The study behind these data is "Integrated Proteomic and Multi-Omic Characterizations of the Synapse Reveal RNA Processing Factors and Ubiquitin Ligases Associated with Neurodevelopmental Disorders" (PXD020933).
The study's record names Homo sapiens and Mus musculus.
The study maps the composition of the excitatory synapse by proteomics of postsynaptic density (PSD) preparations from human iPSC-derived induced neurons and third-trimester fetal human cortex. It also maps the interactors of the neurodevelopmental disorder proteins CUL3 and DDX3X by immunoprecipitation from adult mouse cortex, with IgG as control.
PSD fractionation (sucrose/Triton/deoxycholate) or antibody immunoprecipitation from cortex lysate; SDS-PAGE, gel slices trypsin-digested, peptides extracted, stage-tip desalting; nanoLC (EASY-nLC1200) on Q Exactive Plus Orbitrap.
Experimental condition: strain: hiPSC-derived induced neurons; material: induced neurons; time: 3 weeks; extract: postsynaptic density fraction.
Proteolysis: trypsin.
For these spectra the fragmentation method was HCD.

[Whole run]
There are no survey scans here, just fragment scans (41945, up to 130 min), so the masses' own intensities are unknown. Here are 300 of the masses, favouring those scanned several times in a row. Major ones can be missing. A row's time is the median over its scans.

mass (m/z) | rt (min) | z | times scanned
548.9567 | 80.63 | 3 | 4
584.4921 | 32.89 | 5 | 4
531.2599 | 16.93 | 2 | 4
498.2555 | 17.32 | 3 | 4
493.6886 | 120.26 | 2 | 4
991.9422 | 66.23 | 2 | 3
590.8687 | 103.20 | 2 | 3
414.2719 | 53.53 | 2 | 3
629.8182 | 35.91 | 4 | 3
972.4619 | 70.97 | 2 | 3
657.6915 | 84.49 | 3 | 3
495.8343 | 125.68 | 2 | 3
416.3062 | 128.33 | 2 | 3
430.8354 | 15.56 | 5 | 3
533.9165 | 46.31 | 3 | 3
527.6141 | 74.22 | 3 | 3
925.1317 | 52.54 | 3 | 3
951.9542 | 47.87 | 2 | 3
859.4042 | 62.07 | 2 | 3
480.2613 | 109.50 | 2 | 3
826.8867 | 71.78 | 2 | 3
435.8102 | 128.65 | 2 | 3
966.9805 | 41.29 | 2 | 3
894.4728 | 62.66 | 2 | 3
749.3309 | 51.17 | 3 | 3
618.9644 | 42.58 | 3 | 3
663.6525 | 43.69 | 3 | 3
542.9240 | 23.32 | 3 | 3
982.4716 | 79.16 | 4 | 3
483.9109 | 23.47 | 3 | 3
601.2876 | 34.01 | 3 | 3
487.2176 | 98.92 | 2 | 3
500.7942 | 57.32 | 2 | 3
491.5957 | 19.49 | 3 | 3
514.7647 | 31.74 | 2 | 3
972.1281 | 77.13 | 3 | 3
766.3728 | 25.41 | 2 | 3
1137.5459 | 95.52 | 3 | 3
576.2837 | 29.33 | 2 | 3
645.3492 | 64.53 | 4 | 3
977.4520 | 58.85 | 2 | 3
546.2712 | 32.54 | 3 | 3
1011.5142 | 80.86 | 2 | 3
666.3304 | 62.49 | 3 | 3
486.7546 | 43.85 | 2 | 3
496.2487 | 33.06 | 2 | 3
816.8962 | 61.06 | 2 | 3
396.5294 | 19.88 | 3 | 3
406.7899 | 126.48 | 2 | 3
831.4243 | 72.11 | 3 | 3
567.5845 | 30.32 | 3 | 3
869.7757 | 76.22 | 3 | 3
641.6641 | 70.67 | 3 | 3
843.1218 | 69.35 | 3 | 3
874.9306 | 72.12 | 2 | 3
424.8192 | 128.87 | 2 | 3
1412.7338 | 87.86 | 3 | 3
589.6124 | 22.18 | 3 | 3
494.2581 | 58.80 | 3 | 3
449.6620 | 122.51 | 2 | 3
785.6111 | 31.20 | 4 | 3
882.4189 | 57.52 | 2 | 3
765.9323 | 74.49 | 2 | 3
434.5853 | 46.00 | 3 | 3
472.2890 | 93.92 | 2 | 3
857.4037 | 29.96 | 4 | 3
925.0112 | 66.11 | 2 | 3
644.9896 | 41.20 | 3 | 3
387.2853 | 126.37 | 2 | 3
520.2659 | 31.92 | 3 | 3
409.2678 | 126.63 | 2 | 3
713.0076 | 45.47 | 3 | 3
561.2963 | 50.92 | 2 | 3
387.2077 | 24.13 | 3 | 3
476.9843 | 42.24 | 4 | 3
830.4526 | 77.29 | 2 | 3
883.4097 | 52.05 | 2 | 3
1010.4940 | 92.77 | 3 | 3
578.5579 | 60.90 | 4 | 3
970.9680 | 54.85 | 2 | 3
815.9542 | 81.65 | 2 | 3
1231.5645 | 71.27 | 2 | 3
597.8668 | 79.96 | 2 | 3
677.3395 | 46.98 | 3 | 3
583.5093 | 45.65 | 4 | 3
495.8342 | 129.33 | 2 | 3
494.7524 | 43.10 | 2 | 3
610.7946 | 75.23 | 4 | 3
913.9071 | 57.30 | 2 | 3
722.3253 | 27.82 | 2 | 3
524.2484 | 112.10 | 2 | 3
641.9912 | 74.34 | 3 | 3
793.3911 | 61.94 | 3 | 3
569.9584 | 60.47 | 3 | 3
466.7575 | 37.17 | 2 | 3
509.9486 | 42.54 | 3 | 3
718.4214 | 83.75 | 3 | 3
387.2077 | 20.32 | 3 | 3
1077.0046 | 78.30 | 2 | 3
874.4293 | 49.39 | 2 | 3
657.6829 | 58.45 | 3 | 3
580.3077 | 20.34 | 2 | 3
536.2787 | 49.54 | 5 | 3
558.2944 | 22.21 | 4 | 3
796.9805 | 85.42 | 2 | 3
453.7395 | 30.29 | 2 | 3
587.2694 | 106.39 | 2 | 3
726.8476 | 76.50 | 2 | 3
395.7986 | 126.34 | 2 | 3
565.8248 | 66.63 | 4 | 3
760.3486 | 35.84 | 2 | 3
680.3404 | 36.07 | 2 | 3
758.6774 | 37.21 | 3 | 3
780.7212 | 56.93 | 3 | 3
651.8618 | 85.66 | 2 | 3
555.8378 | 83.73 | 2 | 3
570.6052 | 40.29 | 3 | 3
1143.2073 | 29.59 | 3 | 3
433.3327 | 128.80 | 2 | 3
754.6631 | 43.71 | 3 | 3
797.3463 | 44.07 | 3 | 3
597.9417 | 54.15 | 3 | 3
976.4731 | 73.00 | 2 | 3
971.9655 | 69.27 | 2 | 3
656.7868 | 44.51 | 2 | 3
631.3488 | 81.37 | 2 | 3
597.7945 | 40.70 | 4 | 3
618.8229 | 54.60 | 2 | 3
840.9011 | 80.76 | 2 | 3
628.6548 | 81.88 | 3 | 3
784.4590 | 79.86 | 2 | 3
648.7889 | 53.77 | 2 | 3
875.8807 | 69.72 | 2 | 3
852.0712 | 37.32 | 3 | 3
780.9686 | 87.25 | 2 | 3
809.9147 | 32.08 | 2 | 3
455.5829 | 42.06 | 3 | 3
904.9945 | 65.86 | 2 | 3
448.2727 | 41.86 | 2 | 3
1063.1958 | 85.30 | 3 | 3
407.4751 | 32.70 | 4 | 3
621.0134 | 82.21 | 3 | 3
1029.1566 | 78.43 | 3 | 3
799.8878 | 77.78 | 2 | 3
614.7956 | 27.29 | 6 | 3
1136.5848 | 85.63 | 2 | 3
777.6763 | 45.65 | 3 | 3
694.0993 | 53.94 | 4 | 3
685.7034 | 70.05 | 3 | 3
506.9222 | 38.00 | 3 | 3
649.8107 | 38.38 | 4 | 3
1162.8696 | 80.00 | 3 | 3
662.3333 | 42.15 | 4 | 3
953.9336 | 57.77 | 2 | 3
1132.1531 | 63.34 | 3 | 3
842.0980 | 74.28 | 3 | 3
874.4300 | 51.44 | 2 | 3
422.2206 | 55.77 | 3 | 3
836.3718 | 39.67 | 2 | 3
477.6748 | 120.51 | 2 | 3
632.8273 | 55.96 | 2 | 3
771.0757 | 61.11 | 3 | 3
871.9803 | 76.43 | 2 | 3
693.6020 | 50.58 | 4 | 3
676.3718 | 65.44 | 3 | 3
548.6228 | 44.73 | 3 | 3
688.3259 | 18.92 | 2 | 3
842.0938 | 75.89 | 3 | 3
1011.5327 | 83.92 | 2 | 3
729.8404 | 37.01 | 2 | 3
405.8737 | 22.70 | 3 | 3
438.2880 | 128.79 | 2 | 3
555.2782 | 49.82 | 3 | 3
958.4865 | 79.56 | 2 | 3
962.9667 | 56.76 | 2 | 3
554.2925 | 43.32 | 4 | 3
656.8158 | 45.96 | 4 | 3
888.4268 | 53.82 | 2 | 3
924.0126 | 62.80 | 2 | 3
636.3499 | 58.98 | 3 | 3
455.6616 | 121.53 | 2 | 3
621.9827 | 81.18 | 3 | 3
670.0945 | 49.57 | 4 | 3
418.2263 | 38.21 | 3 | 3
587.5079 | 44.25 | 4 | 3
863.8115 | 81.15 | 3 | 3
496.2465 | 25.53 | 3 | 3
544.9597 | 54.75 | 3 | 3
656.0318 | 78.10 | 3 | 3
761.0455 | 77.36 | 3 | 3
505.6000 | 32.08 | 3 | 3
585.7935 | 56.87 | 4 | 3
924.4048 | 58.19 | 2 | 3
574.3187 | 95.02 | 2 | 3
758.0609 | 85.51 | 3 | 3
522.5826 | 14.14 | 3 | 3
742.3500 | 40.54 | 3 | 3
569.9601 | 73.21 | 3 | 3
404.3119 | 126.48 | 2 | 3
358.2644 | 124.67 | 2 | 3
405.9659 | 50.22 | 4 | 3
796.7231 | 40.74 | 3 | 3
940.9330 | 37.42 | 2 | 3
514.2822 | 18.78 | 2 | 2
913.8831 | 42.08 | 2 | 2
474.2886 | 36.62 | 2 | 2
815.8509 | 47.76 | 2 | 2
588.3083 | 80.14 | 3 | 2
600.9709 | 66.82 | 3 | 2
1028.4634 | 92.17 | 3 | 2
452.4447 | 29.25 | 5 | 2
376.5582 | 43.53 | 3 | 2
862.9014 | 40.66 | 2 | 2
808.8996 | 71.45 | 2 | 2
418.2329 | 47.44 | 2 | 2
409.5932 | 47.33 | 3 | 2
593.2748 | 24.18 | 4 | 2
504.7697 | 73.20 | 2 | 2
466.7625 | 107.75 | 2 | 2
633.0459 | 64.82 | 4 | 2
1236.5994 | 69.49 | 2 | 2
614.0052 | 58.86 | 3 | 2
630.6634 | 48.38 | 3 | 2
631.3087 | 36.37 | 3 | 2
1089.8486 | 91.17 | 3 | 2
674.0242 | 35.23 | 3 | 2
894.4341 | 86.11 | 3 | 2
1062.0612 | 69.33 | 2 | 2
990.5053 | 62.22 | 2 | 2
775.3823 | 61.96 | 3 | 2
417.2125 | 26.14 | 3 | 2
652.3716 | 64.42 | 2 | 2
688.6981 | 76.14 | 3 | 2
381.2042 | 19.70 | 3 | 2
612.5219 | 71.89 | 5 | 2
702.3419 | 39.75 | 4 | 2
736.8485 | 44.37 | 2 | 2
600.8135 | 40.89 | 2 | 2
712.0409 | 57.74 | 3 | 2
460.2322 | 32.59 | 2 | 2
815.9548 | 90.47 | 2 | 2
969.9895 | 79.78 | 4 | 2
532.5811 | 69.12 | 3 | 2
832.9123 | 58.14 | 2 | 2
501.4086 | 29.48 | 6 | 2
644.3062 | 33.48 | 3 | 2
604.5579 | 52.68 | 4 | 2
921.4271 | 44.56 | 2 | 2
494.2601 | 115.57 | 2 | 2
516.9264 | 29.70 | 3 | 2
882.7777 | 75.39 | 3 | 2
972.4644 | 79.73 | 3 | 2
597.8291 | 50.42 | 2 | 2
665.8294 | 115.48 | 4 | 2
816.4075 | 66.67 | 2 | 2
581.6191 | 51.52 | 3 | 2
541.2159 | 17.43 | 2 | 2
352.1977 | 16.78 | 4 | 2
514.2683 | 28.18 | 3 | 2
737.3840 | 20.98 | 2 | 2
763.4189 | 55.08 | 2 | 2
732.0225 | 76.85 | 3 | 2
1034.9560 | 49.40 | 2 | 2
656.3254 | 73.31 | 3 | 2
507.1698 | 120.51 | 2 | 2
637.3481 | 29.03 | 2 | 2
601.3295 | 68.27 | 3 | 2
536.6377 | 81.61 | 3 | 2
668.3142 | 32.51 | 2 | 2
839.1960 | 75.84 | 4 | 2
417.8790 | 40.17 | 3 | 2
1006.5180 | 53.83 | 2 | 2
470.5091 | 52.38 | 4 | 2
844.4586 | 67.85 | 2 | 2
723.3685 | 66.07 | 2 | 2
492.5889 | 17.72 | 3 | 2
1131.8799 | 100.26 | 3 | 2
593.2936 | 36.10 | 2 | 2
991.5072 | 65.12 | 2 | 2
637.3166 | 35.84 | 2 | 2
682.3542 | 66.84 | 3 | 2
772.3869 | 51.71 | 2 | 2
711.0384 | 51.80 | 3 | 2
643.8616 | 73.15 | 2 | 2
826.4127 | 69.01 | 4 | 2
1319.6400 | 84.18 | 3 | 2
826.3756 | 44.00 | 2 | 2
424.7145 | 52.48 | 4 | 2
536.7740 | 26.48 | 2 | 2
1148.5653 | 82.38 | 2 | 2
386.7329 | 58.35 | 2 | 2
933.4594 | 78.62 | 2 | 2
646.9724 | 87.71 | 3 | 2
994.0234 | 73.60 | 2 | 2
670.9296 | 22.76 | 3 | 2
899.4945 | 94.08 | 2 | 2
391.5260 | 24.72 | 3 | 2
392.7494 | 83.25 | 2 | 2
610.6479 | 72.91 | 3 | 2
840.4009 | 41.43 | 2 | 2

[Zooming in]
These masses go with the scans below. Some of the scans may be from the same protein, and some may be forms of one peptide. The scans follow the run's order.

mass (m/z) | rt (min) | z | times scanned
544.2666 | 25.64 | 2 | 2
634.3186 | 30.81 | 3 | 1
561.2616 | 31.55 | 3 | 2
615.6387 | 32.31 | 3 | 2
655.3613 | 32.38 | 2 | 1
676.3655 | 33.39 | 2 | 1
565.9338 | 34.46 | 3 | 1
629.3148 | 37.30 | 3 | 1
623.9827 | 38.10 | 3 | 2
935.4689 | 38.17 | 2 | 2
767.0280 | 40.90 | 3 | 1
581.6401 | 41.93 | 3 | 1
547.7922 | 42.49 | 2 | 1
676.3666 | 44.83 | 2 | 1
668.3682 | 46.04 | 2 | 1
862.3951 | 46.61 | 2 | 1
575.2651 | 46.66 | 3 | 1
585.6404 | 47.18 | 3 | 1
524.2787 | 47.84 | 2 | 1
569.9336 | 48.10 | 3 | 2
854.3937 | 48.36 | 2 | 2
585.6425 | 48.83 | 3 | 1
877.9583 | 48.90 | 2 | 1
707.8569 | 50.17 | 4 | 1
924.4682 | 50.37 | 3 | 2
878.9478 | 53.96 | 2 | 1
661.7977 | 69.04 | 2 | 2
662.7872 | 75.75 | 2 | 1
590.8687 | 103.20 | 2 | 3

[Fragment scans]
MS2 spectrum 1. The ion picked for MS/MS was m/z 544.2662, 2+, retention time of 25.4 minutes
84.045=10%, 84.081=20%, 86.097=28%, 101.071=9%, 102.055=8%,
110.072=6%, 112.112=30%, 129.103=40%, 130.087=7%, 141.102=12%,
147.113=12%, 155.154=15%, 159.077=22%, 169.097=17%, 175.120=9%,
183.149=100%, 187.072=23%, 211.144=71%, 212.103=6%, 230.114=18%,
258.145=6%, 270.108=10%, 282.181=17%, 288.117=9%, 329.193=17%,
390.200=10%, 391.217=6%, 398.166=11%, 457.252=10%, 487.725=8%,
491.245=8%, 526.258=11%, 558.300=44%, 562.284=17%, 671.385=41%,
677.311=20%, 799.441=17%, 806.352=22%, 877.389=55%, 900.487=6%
Interpreted peaks:
ion	m/z
imm E-H2O	84.05
imm K-NH3	84.08
imm L/I	86.10
imm E	102.06
a1	112.11
y1-H2O	129.10
y1-NH3	130.09
y1	147.11
int DA-CO	159.08
a2	183.15
int DA	187.07
b2	211.14
y2-H2O	258.15
int DAT-H2O	270.11
b3	282.18
int DAT	288.12
y3	390.20
y4	491.25
y5	562.28
y6	677.31
y7	806.35
y8	877.39
Best hit: (+26.02)-LAAEDATNEK
Probability correct: 80%
Source protein: Neurofilament light polypeptide (NEFL, P07196), if the peptide is right

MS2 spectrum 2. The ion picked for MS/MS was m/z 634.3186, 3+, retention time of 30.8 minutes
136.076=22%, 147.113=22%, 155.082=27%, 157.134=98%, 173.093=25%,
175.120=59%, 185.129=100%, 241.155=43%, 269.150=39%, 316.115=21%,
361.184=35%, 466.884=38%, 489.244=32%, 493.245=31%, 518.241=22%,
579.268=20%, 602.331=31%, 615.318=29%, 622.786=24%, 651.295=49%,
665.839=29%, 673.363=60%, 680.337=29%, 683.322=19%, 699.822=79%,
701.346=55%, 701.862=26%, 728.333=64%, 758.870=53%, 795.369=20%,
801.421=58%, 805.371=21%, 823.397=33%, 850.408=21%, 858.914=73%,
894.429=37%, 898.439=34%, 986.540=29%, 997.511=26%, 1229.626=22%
Interpreted peaks:
ion	m/z
int AT-H2O	155.08
a2	157.13
int AT	173.09
y1	175.12
b2	185.13
int AED	316.12
y3	361.18
y4	489.24
y5	602.33
y10++	615.32
y11++	665.84
y6	673.36
y13++	758.87
y7	801.42
y14++	823.40
y15-NH3++	850.41
y15++	858.91
y16++	894.43
y8	986.54
y10	1229.63
Best hit: LAAEDATNEK(+57.02)QALQGER
Probability correct: 90%
Source protein: Neurofilament light polypeptide (NEFL, P07196)

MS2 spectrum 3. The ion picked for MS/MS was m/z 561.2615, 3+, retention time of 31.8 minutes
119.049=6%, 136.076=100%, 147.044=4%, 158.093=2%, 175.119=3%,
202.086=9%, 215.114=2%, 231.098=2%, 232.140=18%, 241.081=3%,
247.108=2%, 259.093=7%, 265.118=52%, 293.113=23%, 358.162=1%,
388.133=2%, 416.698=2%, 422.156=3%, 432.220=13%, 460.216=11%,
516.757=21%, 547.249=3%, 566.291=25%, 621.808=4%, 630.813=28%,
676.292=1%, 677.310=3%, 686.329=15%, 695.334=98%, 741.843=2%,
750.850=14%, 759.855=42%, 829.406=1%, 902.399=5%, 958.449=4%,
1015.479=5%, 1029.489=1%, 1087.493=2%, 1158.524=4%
Interpreted peaks:
ion	m/z
imm Y	136.08
y1-NH3	158.09
y1	175.12
y2-NH3	215.11
int EE-CO	231.10
y2	232.14
int EE-H2O	241.08
int EE	259.09
a2	265.12
b2	293.11
int EEV	358.16
int EEE	388.13
y7++	416.70
b3	422.16
y4	432.22
y8++	460.22
y9++	516.76
y5	547.25
y10++	566.29
y11-H2O++	621.81
y11++	630.81
y6	676.29
y12-H2O++	686.33
y12++	695.33
y13-H2O++	750.85
y13++	759.86
y8-NH3	902.40
y9-NH3	1015.48
Best hit: YEEEVLSREDAEGR
Probability correct: 99%
Source protein: Neurofilament light polypeptide (NEFL, P07196)

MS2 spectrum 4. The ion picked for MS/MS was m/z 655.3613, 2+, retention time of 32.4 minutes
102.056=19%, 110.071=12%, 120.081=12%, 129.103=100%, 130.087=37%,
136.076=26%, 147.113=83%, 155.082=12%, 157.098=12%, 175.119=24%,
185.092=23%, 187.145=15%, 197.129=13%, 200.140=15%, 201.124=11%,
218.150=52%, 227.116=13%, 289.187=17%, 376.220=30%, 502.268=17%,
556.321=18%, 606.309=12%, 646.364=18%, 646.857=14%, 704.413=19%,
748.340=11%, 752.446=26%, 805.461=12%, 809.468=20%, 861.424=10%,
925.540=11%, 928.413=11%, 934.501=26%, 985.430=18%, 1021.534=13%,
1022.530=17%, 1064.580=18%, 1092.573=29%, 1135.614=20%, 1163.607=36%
Interpreted peaks:
ion	m/z
imm E	102.06
imm F	120.08
y1-H2O	129.10
y1-NH3	130.09
y1	147.11
y2-H2O	200.14
y2-NH3	201.12
y2	218.15
b2-NH3	227.12
y3	289.19
y4	376.22
b9-H2O++	502.27
y6	606.31
b6	704.41
b7	805.46
b8	934.50
b9	1021.53
a10	1064.58
b10	1092.57
a11	1135.61
b11	1163.61
Best hit: SRFTVLTESAAK
Probability correct: 99%
Source protein: Neurofilament light polypeptide (NEFL, P07196)

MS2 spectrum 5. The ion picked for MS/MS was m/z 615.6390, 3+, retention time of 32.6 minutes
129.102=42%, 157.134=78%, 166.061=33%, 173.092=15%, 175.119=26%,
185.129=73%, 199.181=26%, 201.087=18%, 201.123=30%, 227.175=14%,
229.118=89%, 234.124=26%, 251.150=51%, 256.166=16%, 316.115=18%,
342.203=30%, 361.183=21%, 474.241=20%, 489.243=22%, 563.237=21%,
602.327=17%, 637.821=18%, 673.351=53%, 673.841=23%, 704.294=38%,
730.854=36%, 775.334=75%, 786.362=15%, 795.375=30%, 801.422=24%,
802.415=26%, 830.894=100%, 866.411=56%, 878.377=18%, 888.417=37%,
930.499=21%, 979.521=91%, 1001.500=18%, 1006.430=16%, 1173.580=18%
Compared with scan 2, the neutral mass is about 56.04 Da lighter. Recurring here: that scan's b2, y1, y3, y4 and y5. Shifted by that mass, divided by the ion's charge: that scan's y8 to 930.50, y10 to 1173.58, y11++ to 637.82, y13++ to 730.85, y14++ to 795.38.
Interpreted peaks:
ion	m/z
a2	157.13
int AT	173.09
y1	175.12
b2	185.13
int AE	201.09
b3	256.17
int AED	316.12
y3	361.18
y4	489.24
y5	602.33
y11++	637.82
y13++	730.85
b8	786.36
y14++	795.38
y15++	830.89
y16++	866.41
y8	930.50
y10	1173.58
Best hit: LAAEDATNEKQ(+0.98)ALQGER
Probability correct: 65%
Next best: LAAEDATN(+0.98)EKQALQGER 30%
Source protein: Neurofilament light polypeptide (NEFL, P07196)

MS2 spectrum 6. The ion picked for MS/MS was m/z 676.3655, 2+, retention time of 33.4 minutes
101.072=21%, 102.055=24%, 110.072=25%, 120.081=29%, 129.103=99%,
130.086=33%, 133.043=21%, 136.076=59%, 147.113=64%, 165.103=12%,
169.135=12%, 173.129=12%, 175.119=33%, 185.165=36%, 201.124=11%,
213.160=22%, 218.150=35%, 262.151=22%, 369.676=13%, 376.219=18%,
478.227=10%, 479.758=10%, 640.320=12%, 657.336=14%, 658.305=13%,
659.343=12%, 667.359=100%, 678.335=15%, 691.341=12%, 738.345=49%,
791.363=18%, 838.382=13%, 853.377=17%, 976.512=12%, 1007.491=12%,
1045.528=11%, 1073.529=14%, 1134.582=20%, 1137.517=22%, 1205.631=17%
Interpreted peaks: none made
Best hit: unassigned

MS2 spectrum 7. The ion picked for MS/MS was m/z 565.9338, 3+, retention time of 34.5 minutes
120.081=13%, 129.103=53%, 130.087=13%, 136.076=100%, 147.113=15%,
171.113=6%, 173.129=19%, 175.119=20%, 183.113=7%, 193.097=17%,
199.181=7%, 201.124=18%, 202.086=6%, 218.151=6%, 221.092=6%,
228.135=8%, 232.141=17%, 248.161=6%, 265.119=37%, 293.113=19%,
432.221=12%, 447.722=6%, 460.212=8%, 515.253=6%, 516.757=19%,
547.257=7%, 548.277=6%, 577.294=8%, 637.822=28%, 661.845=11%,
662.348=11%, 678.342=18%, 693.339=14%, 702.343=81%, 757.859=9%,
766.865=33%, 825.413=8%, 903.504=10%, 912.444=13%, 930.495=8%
Compared with scan 3, the neutral mass is about 14.02 Da heavier. The peaks in common include scan 3's b2, y1, y2, y4, y8++ and y9++. Shifted by that mass, divided by the ion's charge: that scan's y11++ to 637.82, y12++ to 702.34, y13++ to 766.87.
Interpreted peaks:
ion	m/z
imm Y	136.08
int LS-CO	173.13
y1	175.12
int LS-H2O	183.11
int LS	201.12
y2	232.14
a2	265.12
b2	293.11
y4	432.22
y8++	460.21
y9++	516.76
y11++	637.82
y12-H2O++	693.34
y12++	702.34
y13-H2O++	757.86
y13++	766.87
Best hit: YEEE(+14.02)VLSREDAEGR
Probability correct: 85%
Source protein: Neurofilament light polypeptide (NEFL, P07196)

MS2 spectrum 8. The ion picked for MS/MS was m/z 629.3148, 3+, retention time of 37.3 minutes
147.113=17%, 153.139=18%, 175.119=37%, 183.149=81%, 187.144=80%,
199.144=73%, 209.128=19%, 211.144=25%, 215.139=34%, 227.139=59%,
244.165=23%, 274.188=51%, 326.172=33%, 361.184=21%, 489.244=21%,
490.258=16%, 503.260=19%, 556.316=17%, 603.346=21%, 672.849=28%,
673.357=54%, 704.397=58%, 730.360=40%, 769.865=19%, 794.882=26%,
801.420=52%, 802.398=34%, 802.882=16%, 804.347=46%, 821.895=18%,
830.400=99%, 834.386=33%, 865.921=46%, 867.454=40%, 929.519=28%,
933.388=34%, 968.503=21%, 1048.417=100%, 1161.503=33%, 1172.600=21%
Compared with scan 2, the neutral mass is about 15.01 Da lighter. Recurring here: scan 2's y1, y3, y4, y6 and y7.
Interpreted peaks:
ion	m/z
y1	175.12
a2	199.14
b2-H2O	209.13
b2	227.14
y3	361.18
y4	489.24
y12++	672.85
y6	673.36
y13++	730.36
y14++	794.88
y7	801.42
y15-NH3++	821.90
y15++	830.40
y16++	865.92
y8	929.52
y10	1172.60
Best hit: (+42.01)-LAAEDATNEKQALQGER
Probability correct: 85%
Source protein: Neurofilament light polypeptide (NEFL, P07196)

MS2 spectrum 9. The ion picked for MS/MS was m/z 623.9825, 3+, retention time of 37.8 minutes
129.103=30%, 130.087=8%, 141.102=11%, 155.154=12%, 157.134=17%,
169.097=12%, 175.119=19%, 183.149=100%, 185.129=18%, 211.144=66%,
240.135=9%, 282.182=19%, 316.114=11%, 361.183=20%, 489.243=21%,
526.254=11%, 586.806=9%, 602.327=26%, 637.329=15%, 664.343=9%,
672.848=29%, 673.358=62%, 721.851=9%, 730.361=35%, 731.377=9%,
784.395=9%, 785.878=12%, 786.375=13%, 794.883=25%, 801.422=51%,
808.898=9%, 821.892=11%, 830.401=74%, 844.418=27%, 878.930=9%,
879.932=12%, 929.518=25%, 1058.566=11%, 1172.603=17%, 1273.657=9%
Relative to scan 2, the neutral mass is about 31.01 Da lighter. Shared peaks include scan 2's y1, y3, y4, y5, y6 and y7.
Interpreted peaks:
ion	m/z
int AL-CO	157.13
y1	175.12
a2	183.15
int AL	185.13
b2	211.14
b3	282.18
int AED	316.11
y3	361.18
y4	489.24
b5	526.25
y10++	586.81
y5	602.33
y11++	637.33
y12++	672.85
y6	673.36
y13-NH3++	721.85
y13++	730.36
y7-NH3	784.40
y14-H2O++	785.88
y14-NH3++	786.38
y14++	794.88
y7	801.42
y15-NH3++	821.89
y15++	830.40
y8	929.52
y9	1058.57
y10	1172.60
y11	1273.66
Best hit: (+26.02)-LAAEDATNEKQALQGER
Probability correct: 65%
Source protein: Neurofilament light polypeptide (NEFL, P07196), if the peptide is right

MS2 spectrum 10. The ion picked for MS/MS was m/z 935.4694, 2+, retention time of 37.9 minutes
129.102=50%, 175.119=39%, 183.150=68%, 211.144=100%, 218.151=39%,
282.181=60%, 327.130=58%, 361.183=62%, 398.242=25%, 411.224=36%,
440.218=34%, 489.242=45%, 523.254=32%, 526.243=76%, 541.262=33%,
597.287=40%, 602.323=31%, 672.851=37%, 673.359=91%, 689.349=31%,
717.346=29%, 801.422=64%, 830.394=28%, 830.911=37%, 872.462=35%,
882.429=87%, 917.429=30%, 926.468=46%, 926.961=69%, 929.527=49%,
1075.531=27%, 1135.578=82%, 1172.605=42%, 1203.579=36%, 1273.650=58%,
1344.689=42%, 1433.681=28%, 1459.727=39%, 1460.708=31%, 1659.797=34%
Compared with scan 2, this peptide measures about 31.01 Da lighter. Recurring here: scan 2's y1, y3, y4, y5, y6 and y7.
Interpreted peaks:
ion	m/z
y1	175.12
a2	183.15
b2	211.14
b3	282.18
y3	361.18
b4	411.22
y4	489.24
b6	597.29
y5	602.32
y12++	672.85
y6	673.36
y7	801.42
y15++	830.39
prec-H2O++	926.47
prec-NH3++	926.96
y10	1172.61
y11	1273.65
y12	1344.69
y13	1459.73
y15	1659.80
Best hit: (+26.02)-LAAEDATNEKQALQGER
Probability correct: 90%
Source protein: Neurofilament light polypeptide (NEFL, P07196)

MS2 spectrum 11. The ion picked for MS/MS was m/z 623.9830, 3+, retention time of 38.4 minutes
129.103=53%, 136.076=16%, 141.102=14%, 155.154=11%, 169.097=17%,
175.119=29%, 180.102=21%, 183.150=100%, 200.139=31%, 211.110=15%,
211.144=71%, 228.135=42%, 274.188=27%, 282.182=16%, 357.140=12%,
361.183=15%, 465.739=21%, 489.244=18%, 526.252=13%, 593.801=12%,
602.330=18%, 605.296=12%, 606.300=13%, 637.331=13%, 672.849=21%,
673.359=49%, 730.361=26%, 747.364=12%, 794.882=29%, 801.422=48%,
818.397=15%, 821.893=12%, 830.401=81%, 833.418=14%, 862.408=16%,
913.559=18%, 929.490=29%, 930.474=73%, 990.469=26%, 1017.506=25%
The same neutral mass as scan 10, in a different charge state and at about the same time. Shared peaks include scan 10's y1, y3, y4, y5, y6, y7, y12++ and y15++.
Interpreted peaks:
ion	m/z
y1	175.12
a2	183.15
b2	211.14
b3	282.18
y3	361.18
y4	489.24
b5	526.25
y5	602.33
y11++	637.33
y12++	672.85
y6	673.36
y13++	730.36
y14++	794.88
y7	801.42
y15-NH3++	821.89
y15++	830.40
Best hit: (+26.02)-LAAEDATNEKQALQGER
Probability correct: 85%
Source protein: Neurofilament light polypeptide (NEFL, P07196)

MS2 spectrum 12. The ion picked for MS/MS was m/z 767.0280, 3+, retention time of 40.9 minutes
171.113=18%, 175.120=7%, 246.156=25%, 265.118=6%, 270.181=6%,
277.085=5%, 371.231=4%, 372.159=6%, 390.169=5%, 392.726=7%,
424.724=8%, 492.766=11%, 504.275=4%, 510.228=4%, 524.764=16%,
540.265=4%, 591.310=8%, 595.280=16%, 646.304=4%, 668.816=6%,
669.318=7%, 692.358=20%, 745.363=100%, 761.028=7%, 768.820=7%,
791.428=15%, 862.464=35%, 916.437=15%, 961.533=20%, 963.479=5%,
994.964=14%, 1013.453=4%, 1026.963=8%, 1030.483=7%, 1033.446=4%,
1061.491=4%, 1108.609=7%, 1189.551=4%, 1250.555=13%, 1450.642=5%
Interpreted peaks:
ion	m/z
y1	175.12
y2	246.16
a2	265.12
int LM(+15.99)E-H2O	372.16
int LM(+15.99)E	390.17
y7-CH4SO++	392.73
y7++	424.72
y9-CH4SO++	492.77
y9++	524.76
prec-CH4SO+++	745.36
y17-NH3++	994.96
b17++	1026.96
b10	1250.56
b12	1450.64
Best hit: YEEEVLSREDAEGRLM(+15.99)EAR as its M+1 isotope
Probability correct: 80%
Source protein: Neurofilament light polypeptide (NEFL, P07196), if the peptide is right

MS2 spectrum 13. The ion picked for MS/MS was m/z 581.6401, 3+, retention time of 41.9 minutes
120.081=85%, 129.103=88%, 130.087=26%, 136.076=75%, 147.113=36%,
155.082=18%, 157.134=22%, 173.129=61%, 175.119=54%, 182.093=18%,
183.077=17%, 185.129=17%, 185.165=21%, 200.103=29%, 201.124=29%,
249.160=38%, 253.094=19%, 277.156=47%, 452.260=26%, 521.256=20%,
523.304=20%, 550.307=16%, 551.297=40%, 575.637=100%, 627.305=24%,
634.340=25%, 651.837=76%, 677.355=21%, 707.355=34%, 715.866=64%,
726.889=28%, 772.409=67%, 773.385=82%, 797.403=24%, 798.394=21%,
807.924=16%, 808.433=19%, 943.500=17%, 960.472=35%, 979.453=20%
Interpreted peaks:
ion	m/z
y1	175.12
b2-H2O	182.09
b2-NH3	183.08
b2	200.10
prec-H2O+++	575.64
b6	627.31
y11++	651.84
y12-NH3++	707.36
y12++	715.87
y13++	772.41
y14++	807.92
Best hit: QALQGEREGLE(+14.02)ETLR
Probability correct: 10%
Next best: QALQGEREGLEE(+14.02)TLR 10%; QALQGER(+14.02)EGLEETLR 5%; QALQGERE(+14.02)GLEETLR 5%
Source protein: Neurofilament light polypeptide (NEFL, P07196), if the peptide is right

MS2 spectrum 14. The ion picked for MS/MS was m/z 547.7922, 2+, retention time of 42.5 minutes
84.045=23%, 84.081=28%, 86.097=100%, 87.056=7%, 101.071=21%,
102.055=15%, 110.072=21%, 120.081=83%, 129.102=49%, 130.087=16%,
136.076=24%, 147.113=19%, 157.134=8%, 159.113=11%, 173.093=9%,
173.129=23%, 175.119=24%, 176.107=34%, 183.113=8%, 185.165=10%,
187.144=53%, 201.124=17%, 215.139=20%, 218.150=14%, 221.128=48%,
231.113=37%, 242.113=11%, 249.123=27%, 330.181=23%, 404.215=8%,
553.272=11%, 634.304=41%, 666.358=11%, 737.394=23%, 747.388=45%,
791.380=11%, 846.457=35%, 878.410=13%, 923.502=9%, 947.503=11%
Interpreted peaks:
ion	m/z
imm E-H2O	84.05
imm K-NH3	84.08
imm L/I	86.10
imm E	102.06
imm F	120.08
y1-H2O	129.10
y1-NH3	130.09
y1	147.11
int LT-CO	187.14
y2-NH3	201.12
int LT	215.14
y2	218.15
a2	221.13
b2-H2O	231.11
b2	249.12
b3-H2O	330.18
y4	404.22
y6	634.30
y7	747.39
y8	846.46
y9	947.50
Best hit: FTVLTES(+27.99)AAK
Probability correct: 85%
Source protein: Neurofilament light polypeptide (NEFL, P07196)

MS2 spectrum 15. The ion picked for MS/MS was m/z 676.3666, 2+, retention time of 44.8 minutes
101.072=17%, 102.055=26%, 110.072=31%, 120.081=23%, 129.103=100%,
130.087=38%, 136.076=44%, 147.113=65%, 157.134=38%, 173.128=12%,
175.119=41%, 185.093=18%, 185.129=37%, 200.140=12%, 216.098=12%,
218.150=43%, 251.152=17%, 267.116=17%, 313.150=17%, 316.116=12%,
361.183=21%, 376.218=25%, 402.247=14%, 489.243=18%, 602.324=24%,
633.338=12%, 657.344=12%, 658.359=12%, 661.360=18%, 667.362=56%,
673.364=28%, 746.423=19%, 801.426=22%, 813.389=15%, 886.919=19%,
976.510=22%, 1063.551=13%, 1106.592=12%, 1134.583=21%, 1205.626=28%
Interpreted peaks: none made
Best hit: no peptide assigned

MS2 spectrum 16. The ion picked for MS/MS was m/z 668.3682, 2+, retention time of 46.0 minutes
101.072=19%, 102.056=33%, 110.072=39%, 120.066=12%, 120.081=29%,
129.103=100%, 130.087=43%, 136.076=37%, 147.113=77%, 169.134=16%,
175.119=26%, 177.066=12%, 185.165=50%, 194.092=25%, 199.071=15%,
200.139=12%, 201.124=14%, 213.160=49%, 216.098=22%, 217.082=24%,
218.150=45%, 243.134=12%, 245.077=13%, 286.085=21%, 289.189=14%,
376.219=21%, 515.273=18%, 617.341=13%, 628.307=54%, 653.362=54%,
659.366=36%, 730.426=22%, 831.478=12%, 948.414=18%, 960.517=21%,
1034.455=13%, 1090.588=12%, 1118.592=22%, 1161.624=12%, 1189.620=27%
Interpreted peaks:
ion	m/z
imm E	102.06
imm F	120.08
y1-H2O	129.10
y1-NH3	130.09
y1	147.11
y2-H2O	200.14
y2-NH3	201.12
y2	218.15
y3	289.19
y4	376.22
b9-H2O++	515.27
b5	617.34
prec-H2O++	659.37
b6	730.43
b7	831.48
b8	960.52
a10	1090.59
b10	1118.59
a11	1161.62
b11	1189.62
Best hit: (+26.02)-SRFTVLTESAAK
Probability correct: 30%
Source protein: Neurofilament light polypeptide (NEFL, P07196), if the peptide is right

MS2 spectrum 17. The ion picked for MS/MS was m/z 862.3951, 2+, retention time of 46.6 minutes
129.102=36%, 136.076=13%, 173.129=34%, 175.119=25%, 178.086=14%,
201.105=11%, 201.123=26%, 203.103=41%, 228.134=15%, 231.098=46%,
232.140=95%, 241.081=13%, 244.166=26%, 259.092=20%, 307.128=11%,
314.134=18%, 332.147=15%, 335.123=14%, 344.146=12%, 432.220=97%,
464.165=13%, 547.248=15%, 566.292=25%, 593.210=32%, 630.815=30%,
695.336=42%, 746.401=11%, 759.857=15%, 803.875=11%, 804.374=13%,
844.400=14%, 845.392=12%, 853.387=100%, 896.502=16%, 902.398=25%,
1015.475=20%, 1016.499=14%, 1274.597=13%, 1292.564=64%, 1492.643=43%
Against scan 3, this peptide measures about 42.01 Da heavier. Shared peaks include scan 3's y1, y2, y4, y5, y10++, y11++, y12++ and y13++. Shifted by that mass: scan 3's b2 to 335.12, b3 to 464.17.
Interpreted peaks:
ion	m/z
imm Y	136.08
int LS-CO	173.13
y1	175.12
a1	178.09
int LS	201.12
int EE-CO	231.10
y2	232.14
int EE-H2O	241.08
int EE	259.09
a2	307.13
b2	335.12
y4	432.22
b3	464.17
y5	547.25
y10++	566.29
b4	593.21
y11++	630.82
y12++	695.34
y13++	759.86
prec-H2O++	853.39
y8-NH3	902.40
y9-NH3	1015.48
b10	1292.56
b12	1492.64
Best hit: (+42.01)-YEEEVLSREDAEGR
Probability correct: 85%
Source protein: Neurofilament light polypeptide (NEFL, P07196)

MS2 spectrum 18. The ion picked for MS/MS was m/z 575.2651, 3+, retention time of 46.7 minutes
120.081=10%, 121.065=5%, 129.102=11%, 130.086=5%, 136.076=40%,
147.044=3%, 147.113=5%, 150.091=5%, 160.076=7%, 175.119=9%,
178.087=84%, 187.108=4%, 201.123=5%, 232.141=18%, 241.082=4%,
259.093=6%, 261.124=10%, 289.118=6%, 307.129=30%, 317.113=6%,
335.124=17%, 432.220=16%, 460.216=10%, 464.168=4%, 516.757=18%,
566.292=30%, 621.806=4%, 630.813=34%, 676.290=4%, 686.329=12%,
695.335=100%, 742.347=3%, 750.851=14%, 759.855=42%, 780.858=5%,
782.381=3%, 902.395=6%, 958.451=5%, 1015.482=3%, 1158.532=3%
The same neutral mass as scan 17, at another charge and at about the same time. Recurring here: that scan's b3, y1, y2, y4, y10++, y11++, y12++ and y13++.
Interpreted peaks:
ion	m/z
imm Y	136.08
y1	175.12
a1	178.09
int LS	201.12
y2	232.14
int EE-H2O	241.08
int EE	259.09
a2	307.13
b2-H2O	317.11
b2	335.12
y4	432.22
y8++	460.22
b3	464.17
y9++	516.76
y10++	566.29
y11-H2O++	621.81
y11++	630.81
y6	676.29
y12-H2O++	686.33
y12++	695.34
y13-H2O++	750.85
y13++	759.86
y8-NH3	902.40
y9-NH3	1015.48
Best hit: (+42.01)-YEEEVLSREDAEGR
Probability correct: 80%
Source protein: Neurofilament light polypeptide (NEFL, P07196), if the peptide is right

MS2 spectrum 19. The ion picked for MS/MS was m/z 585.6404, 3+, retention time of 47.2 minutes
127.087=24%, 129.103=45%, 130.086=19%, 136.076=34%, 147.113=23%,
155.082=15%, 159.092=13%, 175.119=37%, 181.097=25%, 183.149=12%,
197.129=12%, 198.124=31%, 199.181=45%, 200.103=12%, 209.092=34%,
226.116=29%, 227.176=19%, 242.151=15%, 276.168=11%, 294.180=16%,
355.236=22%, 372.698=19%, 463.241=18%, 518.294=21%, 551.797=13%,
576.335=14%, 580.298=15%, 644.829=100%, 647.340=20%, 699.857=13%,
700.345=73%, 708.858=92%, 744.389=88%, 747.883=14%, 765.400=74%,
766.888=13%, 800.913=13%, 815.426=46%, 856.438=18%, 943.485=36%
Interpreted peaks:
ion	m/z
a1	127.09
b1	155.08
y1	175.12
a2	198.12
b2-NH3	209.09
b2	226.12
int LQ	242.15
y4	518.29
y9++	551.80
y11++	644.83
y5	647.34
y12-H2O++	699.86
y12-NH3++	700.35
y12++	708.86
y13++	765.40
y14++	800.91
Best hit: (+26.02)-QALQGEREGLEETLR
Probability correct: 85%
Source protein: Neurofilament light polypeptide (NEFL, P07196)

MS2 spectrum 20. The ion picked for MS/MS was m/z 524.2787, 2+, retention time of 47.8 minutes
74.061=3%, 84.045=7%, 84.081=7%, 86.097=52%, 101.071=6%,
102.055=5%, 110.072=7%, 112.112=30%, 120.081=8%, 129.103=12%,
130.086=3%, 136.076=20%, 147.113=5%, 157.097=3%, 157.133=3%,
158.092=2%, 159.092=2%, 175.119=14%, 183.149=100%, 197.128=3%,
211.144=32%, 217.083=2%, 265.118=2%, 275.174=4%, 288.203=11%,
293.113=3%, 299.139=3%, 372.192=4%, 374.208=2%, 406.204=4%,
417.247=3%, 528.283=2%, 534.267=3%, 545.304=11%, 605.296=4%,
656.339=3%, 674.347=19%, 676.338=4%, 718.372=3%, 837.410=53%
Interpreted peaks:
ion	m/z
imm E-H2O	84.05
imm L/I	86.10
imm Q	101.07
imm E	102.06
imm Y	136.08
y1-NH3	158.09
y1	175.12
a2	183.15
b2	211.14
int YE-CO	265.12
y2	288.20
int YE	293.11
b3	374.21
y3	417.25
y4-NH3	528.28
y4	545.30
y5-H2O	656.34
y5	674.35
y6	837.41
Best hit: (+26.02)-ALYEQEIR
Probability correct: 85%
Source protein: Neurofilament light polypeptide (NEFL, P07196)

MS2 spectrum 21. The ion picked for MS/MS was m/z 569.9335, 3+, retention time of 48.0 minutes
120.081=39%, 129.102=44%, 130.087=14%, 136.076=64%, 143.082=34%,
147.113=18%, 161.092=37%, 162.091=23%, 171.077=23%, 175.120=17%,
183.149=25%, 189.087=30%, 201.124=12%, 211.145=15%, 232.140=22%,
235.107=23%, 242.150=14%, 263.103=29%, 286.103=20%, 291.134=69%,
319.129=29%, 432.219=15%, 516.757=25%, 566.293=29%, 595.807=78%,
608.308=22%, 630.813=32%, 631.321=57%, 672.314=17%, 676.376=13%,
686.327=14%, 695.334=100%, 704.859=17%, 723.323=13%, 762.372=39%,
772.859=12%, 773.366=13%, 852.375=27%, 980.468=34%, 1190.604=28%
Interpreted peaks:
ion	m/z
imm Y	136.08
a1	162.09
y1	175.12
y2	232.14
a2	291.13
b2	319.13
y4	432.22
b8++	516.76
y10++	566.29
y11++	630.81
y12-H2O++	686.33
y12++	695.33
Best hit: (+26.02)-YEEEVLSREDAEGR
Probability correct: 30%
Source protein: Neurofilament light polypeptide (NEFL, P07196), if the peptide is right

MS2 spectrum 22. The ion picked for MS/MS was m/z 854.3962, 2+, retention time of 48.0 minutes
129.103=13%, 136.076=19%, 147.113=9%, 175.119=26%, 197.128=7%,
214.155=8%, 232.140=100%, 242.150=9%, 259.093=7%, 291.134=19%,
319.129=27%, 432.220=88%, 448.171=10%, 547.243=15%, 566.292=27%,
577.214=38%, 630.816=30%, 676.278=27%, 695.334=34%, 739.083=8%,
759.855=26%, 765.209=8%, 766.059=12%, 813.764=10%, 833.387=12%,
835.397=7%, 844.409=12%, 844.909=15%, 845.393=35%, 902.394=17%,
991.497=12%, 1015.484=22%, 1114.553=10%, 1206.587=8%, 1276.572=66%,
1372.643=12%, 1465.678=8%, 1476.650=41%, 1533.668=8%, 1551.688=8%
Compared with scan 3, the neutral mass is about 26.02 Da heavier. The peaks in common include scan 3's y1, y2, y4, y5, y10++, y11++, y12++ and y13++. Shifted by that mass: scan 3's b2 to 319.13, b3 to 448.17.
Interpreted peaks:
ion	m/z
imm Y	136.08
y1	175.12
y2	232.14
int EE	259.09
a2	291.13
b2	319.13
y4	432.22
b3	448.17
y5	547.24
y10++	566.29
b4	577.21
y11++	630.82
b5	676.28
y12++	695.33
y13++	759.86
prec-H2O++	845.39
y8-NH3	902.39
y10-NH3	1114.55
b10	1276.57
y12-NH3	1372.64
b12	1476.65
b13	1533.67
Best hit: (+26.02)-YEEEVLSREDAEGR
Probability correct: 85%
Source protein: Neurofilament light polypeptide (NEFL, P07196)

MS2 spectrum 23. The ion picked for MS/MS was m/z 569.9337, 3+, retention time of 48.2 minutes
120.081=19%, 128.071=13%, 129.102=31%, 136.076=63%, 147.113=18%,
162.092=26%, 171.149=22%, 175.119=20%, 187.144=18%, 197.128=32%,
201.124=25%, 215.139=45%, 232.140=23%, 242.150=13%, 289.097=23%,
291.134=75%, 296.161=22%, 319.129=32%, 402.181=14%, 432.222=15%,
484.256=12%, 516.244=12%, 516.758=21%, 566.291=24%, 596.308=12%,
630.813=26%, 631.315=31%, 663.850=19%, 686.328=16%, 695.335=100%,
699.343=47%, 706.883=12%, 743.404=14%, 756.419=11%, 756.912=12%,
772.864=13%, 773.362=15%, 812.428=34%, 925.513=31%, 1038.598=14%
Interpreted peaks:
ion	m/z
imm Y	136.08
a1	162.09
y1	175.12
int LS	201.12
y2	232.14
a2	291.13
b2	319.13
y4	432.22
b8++	516.76
y10++	566.29
y11++	630.81
y11++ isotope	631.32
y12-H2O++	686.33
y12++	695.34
Best hit: (+26.02)-YEEEVLSREDAEGR
Probability correct: 40%
Source protein: Neurofilament light polypeptide (NEFL, P07196), if the peptide is right

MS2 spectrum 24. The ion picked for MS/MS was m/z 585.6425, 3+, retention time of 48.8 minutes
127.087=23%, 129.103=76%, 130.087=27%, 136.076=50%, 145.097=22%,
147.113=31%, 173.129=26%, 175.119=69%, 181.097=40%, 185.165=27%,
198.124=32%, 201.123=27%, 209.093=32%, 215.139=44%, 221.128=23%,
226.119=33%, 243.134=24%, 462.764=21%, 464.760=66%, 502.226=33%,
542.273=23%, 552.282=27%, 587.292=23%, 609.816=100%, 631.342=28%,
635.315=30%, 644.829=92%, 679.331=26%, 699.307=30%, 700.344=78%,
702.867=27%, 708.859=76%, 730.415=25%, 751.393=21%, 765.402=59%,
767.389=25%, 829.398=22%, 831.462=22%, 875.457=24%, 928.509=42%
Interpreted peaks:
ion	m/z
a1	127.09
y1	175.12
a2	198.12
b2-NH3	209.09
b2	226.12
b6-H2O	635.32
y11++	644.83
y12-NH3++	700.34
y12++	708.86
y13++	765.40
Best hit: (+26.02)-QALQGEREGLEETLR
Probability correct: 35%
Source protein: Neurofilament light polypeptide (NEFL, P07196), if the peptide is right

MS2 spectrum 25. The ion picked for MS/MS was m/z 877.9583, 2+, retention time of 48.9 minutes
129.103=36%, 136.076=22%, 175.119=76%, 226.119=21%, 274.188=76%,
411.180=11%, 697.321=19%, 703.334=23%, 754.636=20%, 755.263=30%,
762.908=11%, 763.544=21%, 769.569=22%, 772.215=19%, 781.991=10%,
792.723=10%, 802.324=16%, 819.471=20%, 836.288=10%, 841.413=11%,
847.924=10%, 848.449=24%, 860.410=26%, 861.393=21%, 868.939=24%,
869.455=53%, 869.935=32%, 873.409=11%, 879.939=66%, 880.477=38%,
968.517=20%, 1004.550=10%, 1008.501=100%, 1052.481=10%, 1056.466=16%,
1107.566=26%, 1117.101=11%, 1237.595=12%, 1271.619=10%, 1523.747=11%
Interpreted peaks:
ion	m/z
y1	175.12
b2	226.12
prec-H2O++	868.94
prec-NH3++	869.46
b11	1237.60
y11-NH3	1271.62
Best hit: (+26.02)-QALQGEREGLEETLR
Probability correct: 40%
Source protein: Neurofilament light polypeptide (NEFL, P07196), if the peptide is right

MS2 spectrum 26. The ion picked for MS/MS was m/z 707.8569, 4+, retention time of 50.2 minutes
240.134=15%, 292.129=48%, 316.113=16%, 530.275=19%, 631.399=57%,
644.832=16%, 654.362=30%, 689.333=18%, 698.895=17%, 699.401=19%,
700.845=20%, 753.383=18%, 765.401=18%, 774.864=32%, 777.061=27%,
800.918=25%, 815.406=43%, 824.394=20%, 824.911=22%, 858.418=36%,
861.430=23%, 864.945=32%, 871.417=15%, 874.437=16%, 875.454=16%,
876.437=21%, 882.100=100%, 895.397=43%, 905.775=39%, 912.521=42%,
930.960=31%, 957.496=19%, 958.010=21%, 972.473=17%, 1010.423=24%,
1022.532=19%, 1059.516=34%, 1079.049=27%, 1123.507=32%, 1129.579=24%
Relative to scan 19, this peptide measures about 1073.50 Da heavier. Shared peaks include scan 19's y11++, y13++ and y14++.
Interpreted peaks:
ion	m/z
int AED	316.11
y11++	644.83
y19+++	753.38
y13++	765.40
y20+++	777.06
y14++	800.92
y21+++	815.41
y22+++	858.42
y15++	864.95
y23+++	882.10
y24+++	905.78
y16++	957.50
y18++	1079.05
y19++	1129.58
Best hit: LAAEDATNEK(+57.02)QALQGEREGLEETLR
Probability correct: 70%
Source protein: Neurofilament light polypeptide (NEFL, P07196), if the peptide is right

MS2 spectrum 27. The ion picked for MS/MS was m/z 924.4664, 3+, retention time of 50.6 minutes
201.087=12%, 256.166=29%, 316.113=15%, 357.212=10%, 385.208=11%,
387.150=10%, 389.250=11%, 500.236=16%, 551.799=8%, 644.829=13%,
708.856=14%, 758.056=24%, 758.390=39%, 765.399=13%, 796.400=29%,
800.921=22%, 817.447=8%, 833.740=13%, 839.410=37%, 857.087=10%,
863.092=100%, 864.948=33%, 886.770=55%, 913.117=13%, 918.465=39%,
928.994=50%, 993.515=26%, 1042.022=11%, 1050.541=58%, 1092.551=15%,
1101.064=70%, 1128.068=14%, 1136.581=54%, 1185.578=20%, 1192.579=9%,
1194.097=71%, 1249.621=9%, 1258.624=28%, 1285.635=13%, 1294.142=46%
Compared with scan 2, this peptide measures about 870.44 Da heavier. Moved by the same mass, divided by the ion's charge: that scan's y10++ to 1050.54 (y18++ here), y11++ to 1101.06 (y19++ here), y13++ to 1194.10 (y21++ here), y14++ to 1258.62 (y22++ here), y15++ to 1294.14 (y23++ here).
Interpreted peaks:
ion	m/z
int AE	201.09
b3	256.17
int AED	316.11
a4	357.21
b4	385.21
int AAED	387.15
y3	389.25
b5	500.24
y9++	551.80
y11++	644.83
y12++	708.86
y13++	765.40
y14++	800.92
y7	817.45
y22+++	839.41
y23+++	863.09
y15++	864.95
y24+++	886.77
prec-H2O+++	918.47
y16++	928.99
y17++	993.52
y18-NH3++	1042.02
y18++	1050.54
y19-NH3++	1092.55
y19++	1101.06
y20-NH3++	1128.07
y20++	1136.58
y21-NH3++	1185.58
y21++	1194.10
y22-H2O++	1249.62
y22++	1258.62
y23-NH3++	1285.64
y23++	1294.14
Best hit: LAAEDATNEKQALQGEREGLEETLR
Probability correct: 99%
Source protein: Neurofilament light polypeptide (NEFL, P07196)

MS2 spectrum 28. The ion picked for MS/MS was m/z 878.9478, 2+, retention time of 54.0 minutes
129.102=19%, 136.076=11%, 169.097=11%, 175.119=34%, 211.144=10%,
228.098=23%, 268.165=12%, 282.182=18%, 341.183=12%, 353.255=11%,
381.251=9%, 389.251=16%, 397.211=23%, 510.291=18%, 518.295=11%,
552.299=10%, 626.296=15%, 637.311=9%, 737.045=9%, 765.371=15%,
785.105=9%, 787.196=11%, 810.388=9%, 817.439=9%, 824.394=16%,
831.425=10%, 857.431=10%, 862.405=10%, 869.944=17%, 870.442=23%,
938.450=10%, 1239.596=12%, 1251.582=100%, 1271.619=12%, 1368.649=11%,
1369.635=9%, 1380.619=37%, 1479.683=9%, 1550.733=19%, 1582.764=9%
Interpreted peaks:
ion	m/z
y1	175.12
b2	228.10
b3	341.18
y3	389.25
y4	518.30
y7	817.44
prec-H2O++	869.94
prec-NH3++	870.44
b11	1239.60
y11-NH3	1271.62
b12	1368.65
b14	1582.76
Best hit: (+27.99)-QALQGEREGLEETLR
Probability correct: 40%
Source protein: Neurofilament light polypeptide (NEFL, P07196), if the peptide is right

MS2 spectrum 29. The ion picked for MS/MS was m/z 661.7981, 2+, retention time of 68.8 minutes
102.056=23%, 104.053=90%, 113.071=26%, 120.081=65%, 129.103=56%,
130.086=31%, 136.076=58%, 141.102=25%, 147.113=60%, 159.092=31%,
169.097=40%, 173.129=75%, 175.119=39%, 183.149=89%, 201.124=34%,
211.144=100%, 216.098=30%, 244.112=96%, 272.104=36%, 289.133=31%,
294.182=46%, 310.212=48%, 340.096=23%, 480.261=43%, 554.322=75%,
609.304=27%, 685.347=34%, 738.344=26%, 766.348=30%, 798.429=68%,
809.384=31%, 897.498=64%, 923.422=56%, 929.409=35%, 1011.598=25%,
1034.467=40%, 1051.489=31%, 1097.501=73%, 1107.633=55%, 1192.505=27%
Interpreted peaks:
ion	m/z
imm E	102.06
imm M	104.05
a1	113.07
imm F	120.08
y1-H2O	129.10
y1-NH3	130.09
y1	147.11
imm W	159.09
a2	244.11
b2	272.10
y2	294.18
y3	480.26
y4	609.30
y5	738.34
y6	809.38
y7	923.42
y8-NH3	1034.47
y8	1051.49
Best hit: (+26.02)-NMQNAEEWFK
Probability correct: 85%
Source protein: Neurofilament light polypeptide (NEFL, P07196)

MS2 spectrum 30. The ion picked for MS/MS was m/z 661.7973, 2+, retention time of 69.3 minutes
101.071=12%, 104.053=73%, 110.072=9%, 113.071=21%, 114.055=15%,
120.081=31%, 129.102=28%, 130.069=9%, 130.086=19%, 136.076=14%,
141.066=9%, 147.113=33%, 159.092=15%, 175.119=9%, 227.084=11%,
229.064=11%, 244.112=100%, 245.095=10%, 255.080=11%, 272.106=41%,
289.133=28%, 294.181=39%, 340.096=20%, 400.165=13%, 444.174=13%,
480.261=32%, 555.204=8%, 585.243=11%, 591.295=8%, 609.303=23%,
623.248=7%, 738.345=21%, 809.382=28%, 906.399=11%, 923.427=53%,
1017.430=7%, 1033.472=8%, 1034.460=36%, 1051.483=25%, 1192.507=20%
The same precursor as scan 29. Shared peaks include that scan's y1, y2, y3, y4, y5, y6, y7 and y8.
Interpreted peaks:
ion	m/z
imm Q	101.07
imm M	104.05
a1	113.07
imm F	120.08
y1-H2O	129.10
y1-NH3	130.09
b1	141.07
y1	147.11
imm W	159.09
a2	244.11
b2-NH3	255.08
b2	272.11
y2	294.18
b3	400.17
int NAEE	444.17
y3	480.26
b5	585.24
y4-H2O	591.30
y4	609.30
y5	738.35
y6	809.38
y7-NH3	906.40
y7	923.43
y8-H2O	1033.47
y8-NH3	1034.46
y8	1051.48
Best hit: (+26.02)-NMQNAEEWFK
Probability correct: 85%
Source protein: Neurofilament light polypeptide (NEFL, P07196)

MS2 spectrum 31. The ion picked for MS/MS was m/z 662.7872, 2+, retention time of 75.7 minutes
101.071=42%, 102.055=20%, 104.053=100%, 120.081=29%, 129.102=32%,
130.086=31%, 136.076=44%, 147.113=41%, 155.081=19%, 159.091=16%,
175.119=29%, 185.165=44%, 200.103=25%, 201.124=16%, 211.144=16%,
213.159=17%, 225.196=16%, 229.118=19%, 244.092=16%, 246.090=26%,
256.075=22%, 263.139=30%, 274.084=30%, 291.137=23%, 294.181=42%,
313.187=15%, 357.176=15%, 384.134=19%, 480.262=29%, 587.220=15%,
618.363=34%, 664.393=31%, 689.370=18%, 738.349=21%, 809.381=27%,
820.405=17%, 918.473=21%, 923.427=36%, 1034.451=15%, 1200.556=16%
Against scan 29, the neutral mass is about 1.98 Da heavier. Recurring here: that scan's y1, y2, y3, y5, y6 and y7. Moved by the same mass: scan 29's b2 to 274.08.
Interpreted peaks:
ion	m/z
imm Q	101.07
imm E	102.06
imm M	104.05
imm F	120.08
y1-H2O	129.10
y1-NH3	130.09
y1	147.11
imm W	159.09
a2	246.09
b2-H2O	256.08
b2	274.08
y2	294.18
b3-H2O	384.13
y3	480.26
b5	587.22
y5	738.35
y6	809.38
y7	923.43
y8-NH3	1034.45
Best hit: (+27.99)-NMQNAEEWFK
Probability correct: 85%
Source protein: Neurofilament light polypeptide (NEFL, P07196)

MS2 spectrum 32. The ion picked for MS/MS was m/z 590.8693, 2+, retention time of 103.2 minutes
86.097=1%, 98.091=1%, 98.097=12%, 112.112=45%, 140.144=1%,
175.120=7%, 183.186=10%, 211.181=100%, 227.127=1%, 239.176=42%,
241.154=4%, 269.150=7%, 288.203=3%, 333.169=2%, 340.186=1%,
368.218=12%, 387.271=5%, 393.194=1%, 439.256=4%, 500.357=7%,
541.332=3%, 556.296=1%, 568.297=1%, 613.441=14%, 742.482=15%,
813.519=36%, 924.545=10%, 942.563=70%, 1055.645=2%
Interpreted peaks:
ion	m/z
imm L/I	86.10
a1	98.10
y1	175.12
a2	211.18
b2	239.18
y2	288.20
b3	368.22
y3	387.27
b4	439.26
y4	500.36
b5	568.30
y5	613.44
y6	742.48
y7	813.52
y8-H2O	924.55
y8	942.56
y9	1055.65
Best hit: (+26.02)-VLEAELLVLR
Probability correct: 80%
Source protein: Neurofilament light polypeptide (NEFL, P07196), if the peptide is right

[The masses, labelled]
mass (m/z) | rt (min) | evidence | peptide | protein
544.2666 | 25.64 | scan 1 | (+26.02)-LAAEDATNEK (uncertain) | NEFL, if the peptide is right
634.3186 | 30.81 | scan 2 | LAAEDATNEK(+57.02)QALQGER | NEFL
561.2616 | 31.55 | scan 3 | YEEEVLSREDAEGR | NEFL
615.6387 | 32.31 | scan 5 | LAAEDATNEKQ(+0.98)ALQGER (site uncertain) | NEFL
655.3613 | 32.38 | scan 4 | SRFTVLTESAAK | NEFL
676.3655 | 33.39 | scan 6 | no label | -
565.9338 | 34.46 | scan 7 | YEEE(+14.02)VLSREDAEGR | NEFL
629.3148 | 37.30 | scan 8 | (+42.01)-LAAEDATNEKQALQGER | NEFL
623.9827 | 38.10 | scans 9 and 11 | (+26.02)-LAAEDATNEKQALQGER | NEFL
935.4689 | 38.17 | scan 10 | (+26.02)-LAAEDATNEKQALQGER | NEFL
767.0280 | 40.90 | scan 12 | YEEEVLSREDAEGRLM(+15.99)EAR as its M+1 isotope (uncertain) | NEFL, if the peptide is right
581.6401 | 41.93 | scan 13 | QALQGEREGLE(+14.02)ETLR (only a guess) | NEFL, if the peptide is right
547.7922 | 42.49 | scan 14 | FTVLTES(+27.99)AAK | NEFL
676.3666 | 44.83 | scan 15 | no label | -
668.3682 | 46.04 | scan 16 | (+26.02)-SRFTVLTESAAK (only a guess) | NEFL, if the peptide is right
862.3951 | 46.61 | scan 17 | (+42.01)-YEEEVLSREDAEGR | NEFL
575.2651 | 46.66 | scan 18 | (+42.01)-YEEEVLSREDAEGR (uncertain) | NEFL, if the peptide is right
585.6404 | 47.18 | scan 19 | (+26.02)-QALQGEREGLEETLR | NEFL
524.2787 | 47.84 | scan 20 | (+26.02)-ALYEQEIR | NEFL
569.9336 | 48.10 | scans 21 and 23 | (+26.02)-YEEEVLSREDAEGR (only a guess) | NEFL, if the peptide is right
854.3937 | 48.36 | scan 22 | (+26.02)-YEEEVLSREDAEGR | NEFL
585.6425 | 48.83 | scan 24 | (+26.02)-QALQGEREGLEETLR (only a guess) | NEFL, if the peptide is right
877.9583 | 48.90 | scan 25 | (+26.02)-QALQGEREGLEETLR (only a guess) | NEFL, if the peptide is right
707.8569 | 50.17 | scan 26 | LAAEDATNEK(+57.02)QALQGEREGLEETLR (uncertain) | NEFL, if the peptide is right
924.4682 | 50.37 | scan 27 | LAAEDATNEKQALQGEREGLEETLR | NEFL
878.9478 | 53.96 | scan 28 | (+27.99)-QALQGEREGLEETLR (only a guess) | NEFL, if the peptide is right
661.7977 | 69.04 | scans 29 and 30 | (+26.02)-NMQNAEEWFK | NEFL
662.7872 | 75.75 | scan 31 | (+27.99)-NMQNAEEWFK | NEFL
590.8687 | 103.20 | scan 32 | (+26.02)-VLEAELLVLR (uncertain) | NEFL, if the peptide is right

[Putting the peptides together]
- Scans 2, 3, 4, 5, 7, 8, 10, 11, 14, 17, 19, 20, 22, 27, 29, 30 and 31: 8 peptides of Neurofilament light polypeptide (NEFL, P07196). These scans cover residues 137-144, 148-172, 178-191 and 272-293 of its 543 residues. Scans 1, 9, 12, 13, 16, 18, 21, 23, 24, 25, 26, 28 and 32 may belong here too.